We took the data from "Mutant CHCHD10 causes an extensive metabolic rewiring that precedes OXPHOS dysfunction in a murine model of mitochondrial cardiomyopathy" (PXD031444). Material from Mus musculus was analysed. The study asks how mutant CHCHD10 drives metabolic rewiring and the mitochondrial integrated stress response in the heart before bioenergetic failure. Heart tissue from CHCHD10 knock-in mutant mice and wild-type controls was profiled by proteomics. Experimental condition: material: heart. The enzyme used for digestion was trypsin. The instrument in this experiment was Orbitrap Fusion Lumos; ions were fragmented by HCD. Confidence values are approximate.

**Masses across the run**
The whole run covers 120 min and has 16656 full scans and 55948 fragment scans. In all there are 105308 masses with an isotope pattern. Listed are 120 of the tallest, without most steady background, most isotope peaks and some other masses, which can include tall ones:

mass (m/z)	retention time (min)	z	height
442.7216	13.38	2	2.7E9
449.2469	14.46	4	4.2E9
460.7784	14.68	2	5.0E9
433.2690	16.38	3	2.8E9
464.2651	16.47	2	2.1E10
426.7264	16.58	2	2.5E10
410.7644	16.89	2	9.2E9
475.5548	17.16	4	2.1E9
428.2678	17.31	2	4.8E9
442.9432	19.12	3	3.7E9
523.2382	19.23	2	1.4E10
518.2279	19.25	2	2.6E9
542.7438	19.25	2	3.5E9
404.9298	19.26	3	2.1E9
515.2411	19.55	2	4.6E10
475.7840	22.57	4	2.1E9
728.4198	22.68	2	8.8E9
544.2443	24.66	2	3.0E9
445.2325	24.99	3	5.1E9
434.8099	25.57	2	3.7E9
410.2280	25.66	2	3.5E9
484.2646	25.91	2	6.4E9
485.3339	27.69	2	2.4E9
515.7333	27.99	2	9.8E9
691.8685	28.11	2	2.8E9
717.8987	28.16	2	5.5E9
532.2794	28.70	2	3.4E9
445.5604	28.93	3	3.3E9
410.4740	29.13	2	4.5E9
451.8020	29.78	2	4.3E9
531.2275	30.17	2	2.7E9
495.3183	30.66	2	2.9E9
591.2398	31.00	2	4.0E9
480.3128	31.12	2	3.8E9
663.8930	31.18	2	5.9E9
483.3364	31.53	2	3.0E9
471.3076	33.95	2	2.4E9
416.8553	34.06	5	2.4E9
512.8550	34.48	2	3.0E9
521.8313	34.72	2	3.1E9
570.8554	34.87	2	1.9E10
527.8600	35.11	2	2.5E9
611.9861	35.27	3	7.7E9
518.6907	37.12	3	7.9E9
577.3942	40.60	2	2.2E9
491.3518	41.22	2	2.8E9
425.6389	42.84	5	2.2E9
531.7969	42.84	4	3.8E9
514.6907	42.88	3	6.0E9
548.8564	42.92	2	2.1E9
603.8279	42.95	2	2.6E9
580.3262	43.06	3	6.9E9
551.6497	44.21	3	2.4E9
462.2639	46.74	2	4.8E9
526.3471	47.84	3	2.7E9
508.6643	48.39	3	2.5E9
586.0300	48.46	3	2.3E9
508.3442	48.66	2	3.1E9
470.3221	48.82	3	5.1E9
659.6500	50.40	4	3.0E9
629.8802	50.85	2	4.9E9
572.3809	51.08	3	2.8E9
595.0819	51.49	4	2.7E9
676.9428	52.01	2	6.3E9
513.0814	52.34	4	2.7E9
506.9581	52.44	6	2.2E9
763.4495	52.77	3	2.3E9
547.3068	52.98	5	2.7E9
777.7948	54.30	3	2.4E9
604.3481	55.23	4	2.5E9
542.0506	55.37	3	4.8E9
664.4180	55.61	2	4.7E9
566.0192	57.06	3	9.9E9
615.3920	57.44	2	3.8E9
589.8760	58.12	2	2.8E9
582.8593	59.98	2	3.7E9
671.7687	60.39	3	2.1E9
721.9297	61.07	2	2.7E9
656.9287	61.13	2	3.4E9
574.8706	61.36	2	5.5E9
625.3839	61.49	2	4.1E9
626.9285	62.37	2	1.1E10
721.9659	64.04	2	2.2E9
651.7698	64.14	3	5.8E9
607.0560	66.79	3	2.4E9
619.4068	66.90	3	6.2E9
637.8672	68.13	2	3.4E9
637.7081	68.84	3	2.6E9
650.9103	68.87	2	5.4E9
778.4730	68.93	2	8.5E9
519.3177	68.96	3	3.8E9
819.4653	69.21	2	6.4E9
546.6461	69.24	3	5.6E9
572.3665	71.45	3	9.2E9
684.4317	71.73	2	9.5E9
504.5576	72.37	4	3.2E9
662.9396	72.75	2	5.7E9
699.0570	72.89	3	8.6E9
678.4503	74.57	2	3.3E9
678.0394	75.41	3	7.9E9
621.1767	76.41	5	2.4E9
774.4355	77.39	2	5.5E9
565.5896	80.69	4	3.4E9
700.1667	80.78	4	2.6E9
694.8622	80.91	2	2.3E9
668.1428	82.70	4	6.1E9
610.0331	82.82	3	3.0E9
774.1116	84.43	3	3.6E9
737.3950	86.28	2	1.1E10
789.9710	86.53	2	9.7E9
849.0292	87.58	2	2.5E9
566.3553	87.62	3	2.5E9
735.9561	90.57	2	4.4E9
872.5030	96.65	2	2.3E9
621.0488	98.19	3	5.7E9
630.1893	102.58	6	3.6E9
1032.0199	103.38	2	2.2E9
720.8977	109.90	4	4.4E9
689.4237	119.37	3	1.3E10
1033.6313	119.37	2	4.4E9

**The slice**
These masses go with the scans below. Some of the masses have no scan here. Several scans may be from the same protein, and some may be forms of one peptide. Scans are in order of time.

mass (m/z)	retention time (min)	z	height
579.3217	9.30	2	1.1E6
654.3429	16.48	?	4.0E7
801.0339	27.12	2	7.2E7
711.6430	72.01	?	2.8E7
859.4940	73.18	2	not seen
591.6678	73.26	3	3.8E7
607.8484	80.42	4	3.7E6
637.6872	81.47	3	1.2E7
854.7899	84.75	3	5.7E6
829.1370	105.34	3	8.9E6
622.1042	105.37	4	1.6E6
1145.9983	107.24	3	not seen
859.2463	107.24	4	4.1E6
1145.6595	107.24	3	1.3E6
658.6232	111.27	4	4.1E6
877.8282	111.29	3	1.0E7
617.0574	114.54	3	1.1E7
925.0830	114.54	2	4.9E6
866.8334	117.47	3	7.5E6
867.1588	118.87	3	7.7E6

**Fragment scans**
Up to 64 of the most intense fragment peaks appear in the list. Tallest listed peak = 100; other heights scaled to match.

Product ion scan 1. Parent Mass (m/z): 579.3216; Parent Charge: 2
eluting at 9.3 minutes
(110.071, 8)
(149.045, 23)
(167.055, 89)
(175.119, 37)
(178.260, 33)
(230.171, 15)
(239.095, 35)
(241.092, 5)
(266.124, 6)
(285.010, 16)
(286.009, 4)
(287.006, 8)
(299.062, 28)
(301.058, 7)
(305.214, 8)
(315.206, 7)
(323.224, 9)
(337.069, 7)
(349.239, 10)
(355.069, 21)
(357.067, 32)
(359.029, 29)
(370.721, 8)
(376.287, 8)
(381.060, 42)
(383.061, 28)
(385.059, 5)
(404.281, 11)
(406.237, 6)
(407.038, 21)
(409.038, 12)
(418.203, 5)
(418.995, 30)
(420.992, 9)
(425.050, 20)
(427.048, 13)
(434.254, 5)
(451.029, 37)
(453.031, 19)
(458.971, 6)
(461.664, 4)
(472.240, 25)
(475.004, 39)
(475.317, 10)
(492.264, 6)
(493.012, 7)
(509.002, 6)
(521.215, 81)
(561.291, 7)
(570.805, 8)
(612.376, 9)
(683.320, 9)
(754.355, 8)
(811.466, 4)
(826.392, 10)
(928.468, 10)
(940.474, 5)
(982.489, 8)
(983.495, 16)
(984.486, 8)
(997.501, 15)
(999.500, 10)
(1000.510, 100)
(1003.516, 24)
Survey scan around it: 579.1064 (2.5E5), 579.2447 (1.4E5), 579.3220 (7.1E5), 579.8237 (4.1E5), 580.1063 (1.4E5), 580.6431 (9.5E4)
Marked peaks: 175.119 y(1)+ +R | 418.203 y(4)+ +AGD | 683.320 y(6)+ +HQ | 754.355 y(7)+ +A | 404.281 b(1)+ +[+304.2071]-V | 475.317 b(2)+ +A | 612.376 b(3)+ +H | 370.721 b(4)++ +Q | 811.466 b(5)+ +A | 406.237 b(5)++ | 492.264 b(7)++ +GD | 376.287 a(1)+ | 570.805 p-NH3++ | 110.071 imm. H | 305.214 intact tag
Putative IDs:
1) [+304.2071]-VAHQAGDR (confidence 90%)

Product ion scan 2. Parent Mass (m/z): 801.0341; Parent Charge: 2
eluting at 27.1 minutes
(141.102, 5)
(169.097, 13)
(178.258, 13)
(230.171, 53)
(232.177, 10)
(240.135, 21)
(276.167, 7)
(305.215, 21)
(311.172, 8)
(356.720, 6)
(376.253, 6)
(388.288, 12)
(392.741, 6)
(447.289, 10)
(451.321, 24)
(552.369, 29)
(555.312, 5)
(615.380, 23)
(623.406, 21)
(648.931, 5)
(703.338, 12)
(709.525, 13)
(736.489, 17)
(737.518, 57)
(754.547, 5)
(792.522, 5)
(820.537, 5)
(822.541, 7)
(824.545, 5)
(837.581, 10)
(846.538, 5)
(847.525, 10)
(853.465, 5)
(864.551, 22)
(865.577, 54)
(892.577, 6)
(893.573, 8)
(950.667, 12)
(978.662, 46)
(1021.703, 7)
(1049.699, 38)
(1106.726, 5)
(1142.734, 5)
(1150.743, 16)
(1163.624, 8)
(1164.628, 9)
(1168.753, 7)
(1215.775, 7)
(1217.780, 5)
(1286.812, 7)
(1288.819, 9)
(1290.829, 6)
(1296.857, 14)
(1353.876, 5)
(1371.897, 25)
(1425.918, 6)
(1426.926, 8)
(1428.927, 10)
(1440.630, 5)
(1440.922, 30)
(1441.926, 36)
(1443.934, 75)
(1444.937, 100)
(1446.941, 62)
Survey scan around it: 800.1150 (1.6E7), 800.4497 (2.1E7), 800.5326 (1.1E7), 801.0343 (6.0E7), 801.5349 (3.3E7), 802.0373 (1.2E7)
Marked peaks: 451.321 y(1)+ +K[+304.2071] | 552.369 y(2)+ +T | 623.406 y(3)+ +A | 376.253 b(1)+ +[+304.2071]-A | 447.289 b(2)+ +A | 978.662 b(4)+ +K[+304.2071]V | 1049.699 b(5)+ +A | 1150.743 b(6)+ +T | 950.667 a(4)+ | 1021.703 a(5)+ | 792.522 p-NH3++ | 305.215 intact tag
Putative IDs:
1) [+304.2071]-AAK[+304.2071]VATK[+304.2071] (confidence 90%)

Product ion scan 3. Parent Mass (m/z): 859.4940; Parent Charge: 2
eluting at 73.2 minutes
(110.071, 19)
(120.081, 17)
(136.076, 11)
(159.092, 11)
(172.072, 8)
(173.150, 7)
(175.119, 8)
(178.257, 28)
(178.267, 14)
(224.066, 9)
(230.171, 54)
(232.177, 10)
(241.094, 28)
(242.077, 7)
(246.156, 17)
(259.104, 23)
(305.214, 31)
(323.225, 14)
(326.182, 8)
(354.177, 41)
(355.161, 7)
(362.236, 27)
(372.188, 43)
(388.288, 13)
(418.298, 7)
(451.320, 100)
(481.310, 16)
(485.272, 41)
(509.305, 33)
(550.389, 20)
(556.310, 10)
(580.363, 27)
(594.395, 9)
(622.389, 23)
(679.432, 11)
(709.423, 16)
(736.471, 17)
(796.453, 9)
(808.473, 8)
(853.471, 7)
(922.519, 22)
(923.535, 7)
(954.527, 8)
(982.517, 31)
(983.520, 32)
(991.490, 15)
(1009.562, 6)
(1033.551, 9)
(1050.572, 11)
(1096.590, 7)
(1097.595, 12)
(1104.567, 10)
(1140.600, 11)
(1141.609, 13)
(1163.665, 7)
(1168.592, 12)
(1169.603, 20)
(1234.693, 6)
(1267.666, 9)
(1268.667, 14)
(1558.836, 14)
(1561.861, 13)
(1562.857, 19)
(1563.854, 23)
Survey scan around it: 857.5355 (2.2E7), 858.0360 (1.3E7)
Marked peaks: 451.320 y(1)+ +K[+304.2071] | 550.389 y(2)+ +V | 736.471 y(3)+ +W | 1009.562 y(6)+ +SGE | 1096.590 y(7)+ +S | 362.236 b(1)+ +[+304.2071]-G | 509.305 b(2)+ +F | 622.389 b(3)+ +L | 709.423 b(4)+ +S | 796.453 b(5)+ +S | 853.471 b(6)+ +G | 982.517 b(7)+ +E | 1168.592 b(8)+ +W | 1267.666 b(9)+ +V | 481.310 a(2)+ | 594.395 a(3)+ | 954.527 a(7)+ | 1140.600 a(8)+ | 120.081 imm. F | 159.092 imm. W | 305.214 intact tag | 983.520 b(7)+ isotope | 1141.609 a(8)+ isotope | 1268.667 b(9)+ isotope
Putative IDs:
1) [+304.2071]-GFLSSGEWVK[+304.2071] (confidence 99%)

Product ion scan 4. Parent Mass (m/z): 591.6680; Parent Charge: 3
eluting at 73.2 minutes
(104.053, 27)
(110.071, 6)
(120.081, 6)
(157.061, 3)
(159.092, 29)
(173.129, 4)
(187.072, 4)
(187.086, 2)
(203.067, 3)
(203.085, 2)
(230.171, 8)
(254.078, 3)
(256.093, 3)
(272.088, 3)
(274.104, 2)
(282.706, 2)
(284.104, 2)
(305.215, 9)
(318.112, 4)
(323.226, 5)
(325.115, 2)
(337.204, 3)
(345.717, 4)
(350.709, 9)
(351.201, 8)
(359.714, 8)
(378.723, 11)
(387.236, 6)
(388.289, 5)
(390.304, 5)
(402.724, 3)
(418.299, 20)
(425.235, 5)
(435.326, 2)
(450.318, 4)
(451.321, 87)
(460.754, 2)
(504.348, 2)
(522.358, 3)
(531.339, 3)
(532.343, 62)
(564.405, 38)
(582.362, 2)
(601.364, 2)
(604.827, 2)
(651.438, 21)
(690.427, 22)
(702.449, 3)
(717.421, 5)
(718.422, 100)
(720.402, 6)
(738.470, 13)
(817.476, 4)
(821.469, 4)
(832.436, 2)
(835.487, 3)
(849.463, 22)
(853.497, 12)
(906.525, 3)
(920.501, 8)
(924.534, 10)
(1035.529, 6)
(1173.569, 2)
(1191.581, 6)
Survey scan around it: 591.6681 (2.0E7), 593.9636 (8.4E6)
Marked peaks: 451.321 y(1)+ +K[+304.2071] | 564.405 y(2)+ +L | 282.706 y(2)++ | 651.438 y(3)+ +S | 738.470 y(4)+ +S | 853.497 y(5)+ +D | 924.534 y(6)+ +A | 418.299 b(1)+ +[+304.2071]-I | 532.343 b(2)+ +N | 718.422 b(3)+ +W | 849.463 b(4)+ +M | 920.501 b(5)+ +A | 1035.529 b(6)+ +D | 835.487 y(5)-H2O+ | 906.525 y(6)-H2O+ | 832.436 b(4)-NH3+ | 1191.581 b(8)-H2O+ | 390.304 a(1)+ | 504.348 a(2)+ | 690.427 a(3)+ | 821.469 a(4)+ | 187.072 internal AD | 203.067 internal DS | 203.085 internal MA | 256.093 internal ADS-H2O | 274.104 internal ADS | 318.112 internal MAD | 104.053 imm. M | 159.092 imm. W | 305.215 intact tag
Putative IDs:
1) [+304.2071]-INWMADSSLK[+304.2071] (confidence 99%)

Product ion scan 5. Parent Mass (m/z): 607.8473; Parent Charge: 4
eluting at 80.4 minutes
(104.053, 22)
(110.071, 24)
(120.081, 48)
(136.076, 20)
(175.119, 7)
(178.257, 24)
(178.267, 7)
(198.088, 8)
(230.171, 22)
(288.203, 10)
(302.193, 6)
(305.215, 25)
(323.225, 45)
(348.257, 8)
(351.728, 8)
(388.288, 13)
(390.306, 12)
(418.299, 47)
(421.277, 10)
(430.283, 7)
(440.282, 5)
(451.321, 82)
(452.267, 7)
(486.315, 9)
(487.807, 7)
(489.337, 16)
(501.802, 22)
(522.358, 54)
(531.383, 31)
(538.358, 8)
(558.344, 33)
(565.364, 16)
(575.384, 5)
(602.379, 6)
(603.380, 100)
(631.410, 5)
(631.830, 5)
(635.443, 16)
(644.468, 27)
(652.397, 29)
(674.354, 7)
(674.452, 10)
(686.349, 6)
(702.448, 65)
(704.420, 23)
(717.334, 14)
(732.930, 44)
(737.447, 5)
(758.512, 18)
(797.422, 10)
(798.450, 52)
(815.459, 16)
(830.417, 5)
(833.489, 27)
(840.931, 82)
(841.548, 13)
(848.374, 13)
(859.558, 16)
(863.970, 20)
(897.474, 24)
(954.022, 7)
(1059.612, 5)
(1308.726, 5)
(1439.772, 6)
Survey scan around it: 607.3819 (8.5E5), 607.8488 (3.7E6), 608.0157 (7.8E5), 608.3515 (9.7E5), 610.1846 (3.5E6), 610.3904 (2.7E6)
Marked peaks: 451.321 y(1)+ +K[+304.2071] | 522.358 y(2)+ +A | 635.443 y(3)+ +L | 704.420 y(9)++ | 732.930 y(10)++ +G | 798.450 y(11)++ +M | 863.970 y(12)++ +M | 418.299 b(1)+ +[+304.2071]-L | 489.337 b(2)+ +A | 603.380 b(3)+ +N | 702.448 b(4)+ +V | 833.489 b(5)+ +M | 840.931 b(12)++ | 897.474 b(13)++ +L | 954.022 b(14)++ +L | 390.306 a(1)+ | 575.384 a(3)+ | 674.452 a(4)+ | 104.053 imm. M | 136.076 imm. Y | 305.215 intact tag
Putative IDs:
1) [+304.2071]-LANVMMGPYRQDLLAK[+304.2071] (confidence 99%)

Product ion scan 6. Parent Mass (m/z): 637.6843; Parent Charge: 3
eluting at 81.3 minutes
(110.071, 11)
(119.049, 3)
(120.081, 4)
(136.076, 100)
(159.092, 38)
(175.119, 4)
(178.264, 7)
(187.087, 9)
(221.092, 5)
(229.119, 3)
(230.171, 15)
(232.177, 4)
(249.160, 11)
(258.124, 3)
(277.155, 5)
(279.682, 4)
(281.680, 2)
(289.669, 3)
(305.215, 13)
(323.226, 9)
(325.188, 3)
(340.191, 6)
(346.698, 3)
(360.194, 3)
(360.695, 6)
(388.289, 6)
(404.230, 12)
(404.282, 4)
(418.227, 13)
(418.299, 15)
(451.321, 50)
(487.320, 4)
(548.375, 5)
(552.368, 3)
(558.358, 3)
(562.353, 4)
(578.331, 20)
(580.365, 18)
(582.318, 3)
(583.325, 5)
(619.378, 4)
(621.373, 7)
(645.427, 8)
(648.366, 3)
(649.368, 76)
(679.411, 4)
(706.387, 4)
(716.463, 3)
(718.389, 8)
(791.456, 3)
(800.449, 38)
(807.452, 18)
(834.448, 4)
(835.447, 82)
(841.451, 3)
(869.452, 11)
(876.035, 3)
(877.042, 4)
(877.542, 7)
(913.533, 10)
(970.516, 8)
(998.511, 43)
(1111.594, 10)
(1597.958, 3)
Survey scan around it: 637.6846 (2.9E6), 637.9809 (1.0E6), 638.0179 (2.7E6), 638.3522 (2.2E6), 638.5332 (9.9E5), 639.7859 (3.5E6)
Marked peaks: 451.321 y(1)+ +K[+304.2071] | 580.365 y(2)+ +E | 800.449 y(4)+ +YG | 913.533 y(5)+ +L | 418.299 b(1)+ +[+304.2071]-L | 578.331 b(2)+ +C[+57.0215] | 649.368 b(3)+ +A | 835.447 b(4)+ +W | 998.511 b(5)+ +Y | 1111.594 b(6)+ +L | 562.353 y(2)-H2O+ | 281.680 y(2)-H2O++ | 619.378 y(3)-H2O+ | 621.373 a(3)+ | 807.452 a(4)+ | 970.516 a(5)+ | 221.092 internal YG | 249.160 internal YL-CO | 258.124 internal AW | 277.155 internal YL | 136.076 imm. Y | 159.092 imm. W | 305.215 intact tag
Putative IDs:
1) [+304.2071]-LC[+57.0215]AWYLYGEK[+304.2071] (confidence 99%)

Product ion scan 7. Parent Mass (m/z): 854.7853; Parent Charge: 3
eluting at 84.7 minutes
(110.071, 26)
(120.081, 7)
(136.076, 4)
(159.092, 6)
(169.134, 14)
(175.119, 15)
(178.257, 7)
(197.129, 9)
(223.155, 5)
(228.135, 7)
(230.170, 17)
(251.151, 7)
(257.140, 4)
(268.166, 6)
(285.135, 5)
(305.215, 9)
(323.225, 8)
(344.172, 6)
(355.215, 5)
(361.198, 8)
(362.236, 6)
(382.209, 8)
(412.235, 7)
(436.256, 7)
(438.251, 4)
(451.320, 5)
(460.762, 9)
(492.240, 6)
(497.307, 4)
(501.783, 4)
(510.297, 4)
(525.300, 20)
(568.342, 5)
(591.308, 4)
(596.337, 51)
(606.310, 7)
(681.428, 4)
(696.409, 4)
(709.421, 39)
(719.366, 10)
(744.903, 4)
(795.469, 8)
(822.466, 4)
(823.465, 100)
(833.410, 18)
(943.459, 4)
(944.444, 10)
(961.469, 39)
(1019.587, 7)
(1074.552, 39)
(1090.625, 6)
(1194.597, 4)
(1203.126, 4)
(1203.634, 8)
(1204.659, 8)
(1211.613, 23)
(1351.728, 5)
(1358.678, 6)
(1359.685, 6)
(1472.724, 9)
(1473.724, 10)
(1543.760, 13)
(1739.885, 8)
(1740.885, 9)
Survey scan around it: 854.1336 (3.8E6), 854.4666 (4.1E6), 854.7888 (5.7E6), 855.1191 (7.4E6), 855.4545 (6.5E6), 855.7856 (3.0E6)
Marked peaks: 175.119 y(1)+ +R | 361.198 y(2)+ +W | 492.240 y(3)+ +M | 591.308 y(4)+ +V | 719.366 y(6)+ +GA | 833.410 y(7)+ +N | 961.469 y(8)+ +Q | 1074.552 y(9)+ +L | 1211.613 y(10)+ +H | 606.310 y(10)++ | 1358.678 y(11)+ +F | 1472.724 y(12)+ +N | 1543.760 y(13)+ +A | 1739.885 y(15)+ +PV | 362.236 b(1)+ +[+304.2071]-G | 525.300 b(2)+ +Y | 596.337 b(3)+ +A | 709.421 b(4)+ +L | 823.465 b(5)+ +N | 1019.587 b(7)+ +PV | 1090.625 b(8)+ +A | 1204.659 b(9)+ +N | 1351.728 b(10)+ +F | 744.903 b(11)++ +H | 344.172 y(2)-NH3+ | 944.444 y(8)-NH3+ | 497.307 a(2)+ | 568.342 a(3)+ | 681.428 a(4)+ | 795.469 a(5)+ | 169.134 internal PV-CO | 197.129 internal PV | 223.155 internal HL-CO | 228.135 internal LN | 251.151 internal HL | 257.140 internal FH-CO | 268.166 internal PVA | 285.135 internal FH | 382.209 internal NPVA | 110.071 imm. H | 120.081 imm. F | 136.076 imm. Y | 159.092 imm. W | 305.215 intact tag | 1359.685 y(11)+ isotope | 1473.724 y(12)+ isotope | 1740.885 y(15)+ isotope
Putative IDs:
1) [+304.2071]-GYALNPVANFHLQNGAVMWR (confidence 99%)

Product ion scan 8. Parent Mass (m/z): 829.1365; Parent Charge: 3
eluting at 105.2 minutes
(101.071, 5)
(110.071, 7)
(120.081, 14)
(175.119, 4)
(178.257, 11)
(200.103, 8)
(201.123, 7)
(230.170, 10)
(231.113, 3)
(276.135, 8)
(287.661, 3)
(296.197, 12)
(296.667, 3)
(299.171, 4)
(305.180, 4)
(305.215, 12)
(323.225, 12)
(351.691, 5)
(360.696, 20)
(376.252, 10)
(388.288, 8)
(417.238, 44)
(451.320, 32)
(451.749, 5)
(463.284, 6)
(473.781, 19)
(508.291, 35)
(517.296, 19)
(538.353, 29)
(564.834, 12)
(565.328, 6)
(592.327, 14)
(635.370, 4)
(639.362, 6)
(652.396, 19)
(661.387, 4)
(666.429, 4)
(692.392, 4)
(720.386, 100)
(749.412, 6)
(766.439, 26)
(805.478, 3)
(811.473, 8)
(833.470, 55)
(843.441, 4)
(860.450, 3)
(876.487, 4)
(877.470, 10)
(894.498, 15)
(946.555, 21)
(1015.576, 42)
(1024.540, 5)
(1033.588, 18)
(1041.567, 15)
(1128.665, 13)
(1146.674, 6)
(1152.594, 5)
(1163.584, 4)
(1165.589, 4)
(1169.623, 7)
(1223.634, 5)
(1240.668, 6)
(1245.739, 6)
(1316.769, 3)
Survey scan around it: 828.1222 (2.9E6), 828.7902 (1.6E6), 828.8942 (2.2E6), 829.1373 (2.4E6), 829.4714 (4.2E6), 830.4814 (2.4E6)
Marked peaks: 451.320 y(1)+ +K[+304.2071] | 538.353 y(2)+ +S | 652.396 y(3)+ +N | 766.439 y(4)+ +N | 894.498 y(5)+ +Q | 1041.567 y(6)+ +F | 1169.623 y(7)+ +Q | 1240.668 y(8)+ +A | 376.252 b(1)+ +[+304.2071]-A | 463.284 b(2)+ +S | 592.327 b(3)+ +E | 720.386 b(4)+ +Q | 833.470 b(5)+ +I | 946.555 b(6)+ +L | 1033.588 b(7)+ +S | 1146.674 b(8)+ +L | 1245.739 b(9)+ +V | 1316.769 b(10)+ +A | 635.370 y(3)-NH3+ | 749.412 y(4)-NH3+ | 876.487 y(5)-H2O+ | 877.470 y(5)-NH3+ | 1024.540 y(6)-NH3+ | 1152.594 y(7)-NH3+ | 1223.634 y(8)-NH3+ | 1015.576 b(7)-H2O+ | 1128.665 b(8)-H2O+ | 692.392 a(4)+ | 805.478 a(5)+ | 200.103 internal AQ | 201.123 internal LS | 276.135 internal QF | 299.171 internal VAQ | 101.071 imm. Q | 120.081 imm. F | 305.215 intact tag
Putative IDs:
1) [+304.2071]-ASEQILSLVAQFQNNSK[+304.2071] (confidence 99%)

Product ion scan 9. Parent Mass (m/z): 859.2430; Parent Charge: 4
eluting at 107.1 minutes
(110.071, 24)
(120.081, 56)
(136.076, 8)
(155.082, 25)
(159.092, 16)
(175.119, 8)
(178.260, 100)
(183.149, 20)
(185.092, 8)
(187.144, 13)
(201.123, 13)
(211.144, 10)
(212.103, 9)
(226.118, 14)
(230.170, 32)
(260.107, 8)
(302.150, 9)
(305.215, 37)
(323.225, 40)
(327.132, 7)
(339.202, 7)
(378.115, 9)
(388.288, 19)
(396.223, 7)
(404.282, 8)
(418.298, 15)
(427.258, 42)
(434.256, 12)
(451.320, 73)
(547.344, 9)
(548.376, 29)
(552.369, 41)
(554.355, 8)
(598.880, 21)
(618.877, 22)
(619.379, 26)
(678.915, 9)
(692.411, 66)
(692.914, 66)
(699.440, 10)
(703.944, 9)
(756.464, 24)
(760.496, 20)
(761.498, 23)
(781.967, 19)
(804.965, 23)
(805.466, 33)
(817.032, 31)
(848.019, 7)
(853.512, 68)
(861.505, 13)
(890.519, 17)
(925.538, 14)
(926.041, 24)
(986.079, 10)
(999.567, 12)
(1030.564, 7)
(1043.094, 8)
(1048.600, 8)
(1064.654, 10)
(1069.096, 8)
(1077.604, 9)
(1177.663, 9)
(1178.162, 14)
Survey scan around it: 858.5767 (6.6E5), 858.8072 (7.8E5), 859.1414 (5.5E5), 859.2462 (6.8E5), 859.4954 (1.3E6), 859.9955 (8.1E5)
Marked peaks: 451.320 y(1)+ +K[+304.2071] | 552.369 y(2)+ +T | 699.440 y(3)+ +F | 756.464 y(4)+ +G | 853.512 y(5)+ +P | 427.258 y(5)++ | 434.256 b(1)+ +[+304.2071]-E | 547.344 b(2)+ +L | 554.355 b(4)++ +QK[+304.2071] | 618.877 b(5)++ +E | 692.411 b(6)++ +F | 804.965 b(8)++ +PQ | 861.505 b(9)++ +L | 925.538 b(11)++ +GA | 1077.604 b(14)-NH3++ | 1177.663 b(16)-NH3++ | 302.150 internal PGF | 339.202 internal PQL | 396.223 internal PQLG | 120.081 imm. F | 305.215 intact tag | 619.379 b(5)++ isotope | 692.914 b(6)++ isotope | 805.466 b(8)++ isotope | 926.041 b(11)++ isotope | 1178.162 b(16)-NH3++ isotope
Putative IDs:
1) [+304.2071]-ELQK[+304.2071]EFPQLGAFSSLSPIPGFTK[+304.2071] (confidence 99%)

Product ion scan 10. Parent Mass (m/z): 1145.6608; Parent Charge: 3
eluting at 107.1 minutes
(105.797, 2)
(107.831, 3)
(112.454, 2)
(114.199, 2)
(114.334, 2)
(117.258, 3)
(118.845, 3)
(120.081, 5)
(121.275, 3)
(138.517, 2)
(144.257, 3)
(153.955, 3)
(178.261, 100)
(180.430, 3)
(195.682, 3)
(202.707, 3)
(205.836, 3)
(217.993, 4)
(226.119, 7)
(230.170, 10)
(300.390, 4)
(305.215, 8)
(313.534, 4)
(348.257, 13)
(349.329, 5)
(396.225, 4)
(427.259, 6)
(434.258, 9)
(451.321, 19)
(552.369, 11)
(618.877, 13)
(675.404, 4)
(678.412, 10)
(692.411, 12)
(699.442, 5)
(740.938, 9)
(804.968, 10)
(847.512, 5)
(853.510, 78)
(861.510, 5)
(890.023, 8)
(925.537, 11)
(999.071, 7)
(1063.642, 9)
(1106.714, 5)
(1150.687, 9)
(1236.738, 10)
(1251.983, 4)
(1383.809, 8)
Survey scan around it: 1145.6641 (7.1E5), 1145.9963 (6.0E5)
Marked peaks: 451.321 y(1)+ +K[+304.2071] | 552.369 y(2)+ +T | 699.442 y(3)+ +F | 853.510 y(5)+ +PG | 427.259 y(5)++ | 1063.642 y(7)+ +PI | 1150.687 y(8)+ +S | 434.258 b(1)+ +[+304.2071]-E | 675.404 b(3)+ +LQ | 1236.738 b(5)+ +K[+304.2071]E | 618.877 b(5)++ | 1383.809 b(6)+ +F | 692.411 b(6)++ | 740.938 b(7)++ +P | 804.968 b(8)++ +Q | 861.510 b(9)++ +L | 890.023 b(10)++ +G | 925.537 b(11)++ +A | 999.071 b(12)++ +F | 226.119 internal PQ | 396.225 internal PQLG | 120.081 imm. F | 305.215 intact tag
Putative IDs:
1) [+304.2071]-ELQK[+304.2071]EFPQLGAFSSLSPIPGFTK[+304.2071] selected as M+1 (confidence 99%)

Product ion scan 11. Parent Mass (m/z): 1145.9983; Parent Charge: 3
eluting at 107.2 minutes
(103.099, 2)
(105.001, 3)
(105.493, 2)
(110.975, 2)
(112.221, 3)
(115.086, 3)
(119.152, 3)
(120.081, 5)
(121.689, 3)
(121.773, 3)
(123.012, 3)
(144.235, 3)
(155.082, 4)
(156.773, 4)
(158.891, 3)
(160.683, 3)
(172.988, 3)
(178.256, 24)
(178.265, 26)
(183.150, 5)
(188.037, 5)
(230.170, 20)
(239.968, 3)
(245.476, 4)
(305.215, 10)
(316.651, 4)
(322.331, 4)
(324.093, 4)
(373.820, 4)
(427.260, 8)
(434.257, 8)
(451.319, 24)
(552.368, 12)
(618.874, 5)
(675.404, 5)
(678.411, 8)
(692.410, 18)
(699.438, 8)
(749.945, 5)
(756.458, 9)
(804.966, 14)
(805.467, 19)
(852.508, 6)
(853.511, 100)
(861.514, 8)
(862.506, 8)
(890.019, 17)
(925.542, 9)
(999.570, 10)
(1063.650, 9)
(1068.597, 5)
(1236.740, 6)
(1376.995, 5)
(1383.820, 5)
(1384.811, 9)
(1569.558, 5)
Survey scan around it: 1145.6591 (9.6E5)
Marked peaks: 451.319 y(1)+ +K[+304.2071] | 552.368 y(2)+ +T | 699.438 y(3)+ +F | 756.458 y(4)+ +G | 853.511 y(5)+ +P | 427.260 y(5)++ | 1063.650 y(7)+ +PI | 434.257 b(1)+ +[+304.2071]-E | 675.404 b(3)+ +LQ | 1236.740 b(5)+ +K[+304.2071]E | 618.874 b(5)++ | 1383.820 b(6)+ +F | 692.410 b(6)++ | 804.966 b(8)++ +PQ | 861.514 b(9)++ +L | 890.019 b(10)++ +G | 925.542 b(11)++ +A | 852.508 b(9)-H2O++ | 155.082 internal PG | 120.081 imm. F | 305.215 intact tag | 805.467 b(8)++ isotope
Putative IDs:
1) [+304.2071]-ELQK[+304.2071]EFPQLGAFSSLSPIPGFTK[+304.2071] selected as M+2 (confidence 99%)

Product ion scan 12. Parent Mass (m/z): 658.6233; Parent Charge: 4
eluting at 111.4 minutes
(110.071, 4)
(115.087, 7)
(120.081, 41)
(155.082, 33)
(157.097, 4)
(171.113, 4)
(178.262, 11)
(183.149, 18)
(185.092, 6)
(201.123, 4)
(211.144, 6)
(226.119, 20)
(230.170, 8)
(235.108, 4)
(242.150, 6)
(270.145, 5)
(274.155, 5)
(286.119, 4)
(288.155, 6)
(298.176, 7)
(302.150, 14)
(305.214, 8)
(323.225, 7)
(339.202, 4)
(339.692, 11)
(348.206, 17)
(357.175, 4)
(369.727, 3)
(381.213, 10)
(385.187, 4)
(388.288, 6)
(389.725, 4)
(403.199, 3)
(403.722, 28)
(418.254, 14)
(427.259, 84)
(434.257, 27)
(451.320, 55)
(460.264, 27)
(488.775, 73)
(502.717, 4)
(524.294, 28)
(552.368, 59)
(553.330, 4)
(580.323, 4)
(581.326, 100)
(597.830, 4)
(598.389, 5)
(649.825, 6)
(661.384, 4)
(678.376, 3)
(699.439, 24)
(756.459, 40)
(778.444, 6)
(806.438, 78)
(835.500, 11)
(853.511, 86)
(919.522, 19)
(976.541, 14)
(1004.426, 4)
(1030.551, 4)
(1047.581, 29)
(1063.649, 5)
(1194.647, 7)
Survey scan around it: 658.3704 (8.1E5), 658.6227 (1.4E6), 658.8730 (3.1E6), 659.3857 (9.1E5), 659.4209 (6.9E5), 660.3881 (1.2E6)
Compared with scan 9, the neutral mass is about 802.48 Da lighter. Recurring here: that scan's b(1)+, y(1)+, y(2)+, y(3)+, y(4)+, y(5)+ and y(5)++.
Marked peaks: 451.320 y(1)+ +K[+304.2071] | 552.368 y(2)+ +T | 699.439 y(3)+ +F | 756.459 y(4)+ +G | 853.511 y(5)+ +P | 427.259 y(5)++ | 1063.649 y(7)+ +PI | 434.257 b(1)+ +[+304.2071]-E | 581.326 b(2)+ +F | 678.376 b(3)+ +P | 806.438 b(4)+ +Q | 919.522 b(5)+ +L | 976.541 b(6)+ +G | 1047.581 b(7)+ +A | 1194.647 b(8)+ +F | 369.727 y(4)-H2O++ | 835.500 y(5)-H2O+ | 418.254 y(5)-H2O++ | 1030.551 b(7)-NH3+ | 553.330 a(2)+ | 778.444 a(4)+ | 155.082 internal PG | 157.097 internal SP-CO | 171.113 internal LG | 183.149 internal PI-CO | 185.092 internal SP | 201.123 internal SL | 211.144 internal PI | 226.119 internal PQ | 235.108 internal FS | 242.150 internal QL | 270.145 internal SSL-H2O | 288.155 internal SSL | 298.176 internal LSP | 302.150 internal PGF | 339.202 internal PQL | 403.199 internal PGFT | 120.081 imm. F | 305.214 intact tag
Putative IDs:
1) [+304.2071]-EFPQLGAFSSLSPIPGFTK[+304.2071] (confidence 99%)

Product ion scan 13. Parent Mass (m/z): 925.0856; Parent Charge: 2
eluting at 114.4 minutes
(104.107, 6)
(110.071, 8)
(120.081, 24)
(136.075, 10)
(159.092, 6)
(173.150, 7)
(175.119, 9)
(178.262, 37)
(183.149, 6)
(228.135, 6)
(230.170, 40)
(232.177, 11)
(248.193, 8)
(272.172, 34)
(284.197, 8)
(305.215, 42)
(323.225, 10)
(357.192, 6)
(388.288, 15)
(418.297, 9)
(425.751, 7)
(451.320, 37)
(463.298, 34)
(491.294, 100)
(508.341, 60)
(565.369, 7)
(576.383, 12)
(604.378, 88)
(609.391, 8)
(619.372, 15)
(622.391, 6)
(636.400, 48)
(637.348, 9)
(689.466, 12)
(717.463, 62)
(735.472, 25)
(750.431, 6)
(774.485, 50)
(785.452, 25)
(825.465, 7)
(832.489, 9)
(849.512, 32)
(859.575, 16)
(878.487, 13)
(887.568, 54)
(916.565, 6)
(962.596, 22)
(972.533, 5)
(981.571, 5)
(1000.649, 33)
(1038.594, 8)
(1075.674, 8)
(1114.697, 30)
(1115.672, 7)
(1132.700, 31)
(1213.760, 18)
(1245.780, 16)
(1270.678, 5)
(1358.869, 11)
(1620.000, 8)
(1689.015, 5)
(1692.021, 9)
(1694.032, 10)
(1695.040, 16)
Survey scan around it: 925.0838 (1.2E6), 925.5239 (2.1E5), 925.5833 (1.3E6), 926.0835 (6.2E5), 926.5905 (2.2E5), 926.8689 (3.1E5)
Marked peaks: 451.320 y(1)+ +K[+304.2071] | 508.341 y(2)+ +G | 636.400 y(3)+ +Q | 735.472 y(4)+ +V | 849.512 y(5)+ +N | 962.596 y(6)+ +L | 1075.674 y(7)+ +L | 1132.700 y(8)+ +G | 1245.780 y(9)+ +L | 1358.869 y(10)+ +L | 491.294 b(1)+ +[+304.2071]-W | 604.378 b(2)+ +L | 717.463 b(3)+ +L | 774.485 b(4)+ +G | 887.568 b(5)+ +L | 1000.649 b(6)+ +L | 1114.697 b(7)+ +N | 1213.760 b(8)+ +V | 619.372 y(3)-NH3+ | 832.489 y(5)-NH3+ | 1115.672 y(8)-NH3+ | 463.298 a(1)+ | 576.383 a(2)+ | 689.466 a(3)+ | 859.575 a(5)+ | 916.565 p-NH3++ | 228.135 internal LN | 284.197 internal LLG | 159.092 imm. W | 305.215 intact tag
Putative IDs:
1) [+304.2071]-WLLGLLNVQGK[+304.2071] (confidence 99%)

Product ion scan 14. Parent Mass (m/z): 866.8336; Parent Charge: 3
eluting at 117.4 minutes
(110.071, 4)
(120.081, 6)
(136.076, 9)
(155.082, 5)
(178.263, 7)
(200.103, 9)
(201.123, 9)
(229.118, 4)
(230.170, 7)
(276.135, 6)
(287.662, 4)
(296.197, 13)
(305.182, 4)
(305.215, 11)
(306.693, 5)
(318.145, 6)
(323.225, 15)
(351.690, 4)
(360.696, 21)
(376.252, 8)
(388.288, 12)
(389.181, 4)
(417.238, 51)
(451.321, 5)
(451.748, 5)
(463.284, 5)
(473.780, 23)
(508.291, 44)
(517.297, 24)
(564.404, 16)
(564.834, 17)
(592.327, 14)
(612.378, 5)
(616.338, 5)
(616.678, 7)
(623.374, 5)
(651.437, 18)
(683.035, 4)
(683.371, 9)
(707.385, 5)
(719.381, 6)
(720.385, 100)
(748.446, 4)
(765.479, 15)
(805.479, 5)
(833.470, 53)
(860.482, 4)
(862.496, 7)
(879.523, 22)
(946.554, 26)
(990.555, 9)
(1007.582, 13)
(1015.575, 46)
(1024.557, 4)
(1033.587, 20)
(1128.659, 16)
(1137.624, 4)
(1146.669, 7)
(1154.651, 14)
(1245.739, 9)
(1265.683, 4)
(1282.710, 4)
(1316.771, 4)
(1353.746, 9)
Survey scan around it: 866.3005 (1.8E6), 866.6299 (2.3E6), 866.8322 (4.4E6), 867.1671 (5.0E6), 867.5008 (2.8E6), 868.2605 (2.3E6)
Against scan 8, this peptide measures about 113.09 Da heavier. Shared peaks include that scan's b(3)+, b(4)+, b(5)+, b(6)+, b(7)+, b(8)+, b(9)+ and b(10)+. Shifted by that mass: that scan's y(1)+ to 564.404 (y(2)+ here), y(2)+ to 651.437 (y(3)+ here), y(3)+ to 765.479 (y(4)+ here), y(4)+ to 879.523 (y(5)+ here), y(5)+ to 1007.582 (y(6)+ here).
Marked peaks: 564.404 y(2)+ +K[+304.2071]L | 651.437 y(3)+ +S | 765.479 y(4)+ +N | 879.523 y(5)+ +N | 1007.582 y(6)+ +Q | 1154.651 y(7)+ +F | 1282.710 y(8)+ +Q | 1353.746 y(9)+ +A | 376.252 b(1)+ +[+304.2071]-A | 463.284 b(2)+ +S | 592.327 b(3)+ +E | 720.385 b(4)+ +Q | 833.470 b(5)+ +I | 946.554 b(6)+ +L | 1033.587 b(7)+ +S | 1146.669 b(8)+ +L | 1245.739 b(9)+ +V | 1316.771 b(10)+ +A | 748.446 y(4)-NH3+ | 862.496 y(5)-NH3+ | 990.555 y(6)-NH3+ | 1137.624 y(7)-NH3+ | 1265.683 y(8)-NH3+ | 1015.575 b(7)-H2O+ | 1128.659 b(8)-H2O+ | 805.479 a(5)+ | 200.103 internal AQ | 201.123 internal LS | 276.135 internal QF | 120.081 imm. F | 305.215 intact tag
Putative IDs:
1) [+304.2071]-ASEQILSLVAQFQNNSK[+304.2071]L (confidence 99%)

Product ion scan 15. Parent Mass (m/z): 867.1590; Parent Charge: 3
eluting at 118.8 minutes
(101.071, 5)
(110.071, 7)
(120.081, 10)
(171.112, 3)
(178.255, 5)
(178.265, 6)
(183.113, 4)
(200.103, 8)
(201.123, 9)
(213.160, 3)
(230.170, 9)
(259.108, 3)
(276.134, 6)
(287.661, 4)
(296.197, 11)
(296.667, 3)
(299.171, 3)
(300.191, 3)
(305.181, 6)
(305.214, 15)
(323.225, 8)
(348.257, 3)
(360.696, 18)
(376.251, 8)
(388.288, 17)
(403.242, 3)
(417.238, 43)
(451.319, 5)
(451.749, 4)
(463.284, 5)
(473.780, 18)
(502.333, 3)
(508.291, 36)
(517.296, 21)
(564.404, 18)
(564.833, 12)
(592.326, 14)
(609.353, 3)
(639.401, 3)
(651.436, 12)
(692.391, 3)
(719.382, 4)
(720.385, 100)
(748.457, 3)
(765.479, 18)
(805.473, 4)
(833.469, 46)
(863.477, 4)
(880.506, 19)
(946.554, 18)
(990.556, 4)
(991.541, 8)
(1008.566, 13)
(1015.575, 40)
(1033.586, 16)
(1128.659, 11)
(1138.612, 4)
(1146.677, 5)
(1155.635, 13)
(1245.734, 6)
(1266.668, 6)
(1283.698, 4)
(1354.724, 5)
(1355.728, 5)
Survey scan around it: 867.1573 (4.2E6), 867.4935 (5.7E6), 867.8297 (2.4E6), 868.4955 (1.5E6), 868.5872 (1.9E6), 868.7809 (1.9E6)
Relative to scan 14, this peptide measures about 0.98 Da heavier. Shared peaks include scan 14's b(5)+, b(6)+, b(7)+, b(8)+, b(9)+, y(2)+, y(3)+ and y(4)+. Shifted by that mass: scan 14's y(5)+ to 880.506, y(6)+ to 1008.566, y(7)+ to 1155.635, y(8)+ to 1283.698, y(9)+ to 1354.724.
Marked peaks: 564.404 y(2)+ +K[+304.2071]L | 651.436 y(3)+ +S | 765.479 y(4)+ +N | 880.506 y(5)+ +N[+0.9840] | 1008.566 y(6)+ +Q | 1155.635 y(7)+ +F | 1283.698 y(8)+ +Q | 1354.724 y(9)+ +A | 376.251 b(1)+ +[+304.2071]-A | 463.284 b(2)+ +S | 592.326 b(3)+ +E | 720.385 b(4)+ +Q | 833.469 b(5)+ +I | 946.554 b(6)+ +L | 1033.586 b(7)+ +S | 1146.677 b(8)+ +L | 1245.734 b(9)+ +V | 748.457 y(4)-NH3+ | 863.477 y(5)-NH3+ | 990.556 y(6)-H2O+ | 991.541 y(6)-NH3+ | 1138.612 y(7)-NH3+ | 1266.668 y(8)-NH3+ | 1015.575 b(7)-H2O+ | 1128.659 b(8)-H2O+ | 348.257 a(1)+ | 692.391 a(4)+ | 805.473 a(5)+ | 171.112 internal VA | 183.113 internal LS-H2O | 200.103 internal AQ | 201.123 internal LS | 213.160 internal LV | 276.134 internal QF | 299.171 internal VAQ | 300.191 internal SLV | 101.071 imm. Q | 120.081 imm. F | 305.214 intact tag | 1355.728 y(9)+ isotope
Putative IDs:
1) [+304.2071]-ASEQILSLVAQFQN[+0.9840]NSK[+304.2071]L (confidence 95%)

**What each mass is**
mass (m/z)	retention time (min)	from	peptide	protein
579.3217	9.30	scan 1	[+304.2071]-VAHQAGDR	Mvp
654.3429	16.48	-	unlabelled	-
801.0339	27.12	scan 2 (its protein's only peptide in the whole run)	[+304.2071]-AAK[+304.2071]VATK[+304.2071]	Phf3 (rests on one peptide)
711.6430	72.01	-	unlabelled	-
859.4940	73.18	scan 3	[+304.2071]-GFLSSGEWVK[+304.2071]	Mlycd
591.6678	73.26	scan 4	[+304.2071]-INWMADSSLK[+304.2071]	Mlycd
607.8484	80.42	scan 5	[+304.2071]-LANVMMGPYRQDLLAK[+304.2071]	Vcl
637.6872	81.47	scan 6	[+304.2071]-LC[+57.0215]AWYLYGEK[+304.2071]	Mlycd
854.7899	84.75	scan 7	[+304.2071]-GYALNPVANFHLQNGAVMWR	Mlycd
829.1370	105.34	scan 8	[+304.2071]-ASEQILSLVAQFQNNSK[+304.2071]	Mlycd
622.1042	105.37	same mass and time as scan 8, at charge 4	[+304.2071]-ASEQILSLVAQFQNNSK[+304.2071]	Mlycd
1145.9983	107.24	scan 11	[+304.2071]-ELQK[+304.2071]EFPQLGAFSSLSPIPGFTK[+304.2071] selected as M+2	Mlycd
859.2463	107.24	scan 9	[+304.2071]-ELQK[+304.2071]EFPQLGAFSSLSPIPGFTK[+304.2071]	Mlycd
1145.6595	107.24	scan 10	[+304.2071]-ELQK[+304.2071]EFPQLGAFSSLSPIPGFTK[+304.2071] selected as M+1	Mlycd
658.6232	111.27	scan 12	[+304.2071]-EFPQLGAFSSLSPIPGFTK[+304.2071]	Mlycd
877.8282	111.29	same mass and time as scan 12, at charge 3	[+304.2071]-EFPQLGAFSSLSPIPGFTK[+304.2071]	Mlycd
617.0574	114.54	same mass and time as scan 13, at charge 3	[+304.2071]-WLLGLLNVQGK[+304.2071]	Mlycd
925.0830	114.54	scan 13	[+304.2071]-WLLGLLNVQGK[+304.2071]	Mlycd
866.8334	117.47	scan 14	[+304.2071]-ASEQILSLVAQFQNNSK[+304.2071]L	Mlycd
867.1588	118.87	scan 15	[+304.2071]-ASEQILSLVAQFQN[+0.9840]NSK[+304.2071]L	Mlycd

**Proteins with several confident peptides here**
- Scans 3, 4, 6, 7, 8, 9, 10, 11, 12, 13, 14 and 15: 9 peptides of Malonyl-CoA decarboxylase, mitochondrial (Mlycd, Q99J39). These scans cover residues 313-346, 376-385, 400-409, 412-441 and 475-492 of its 492 residues.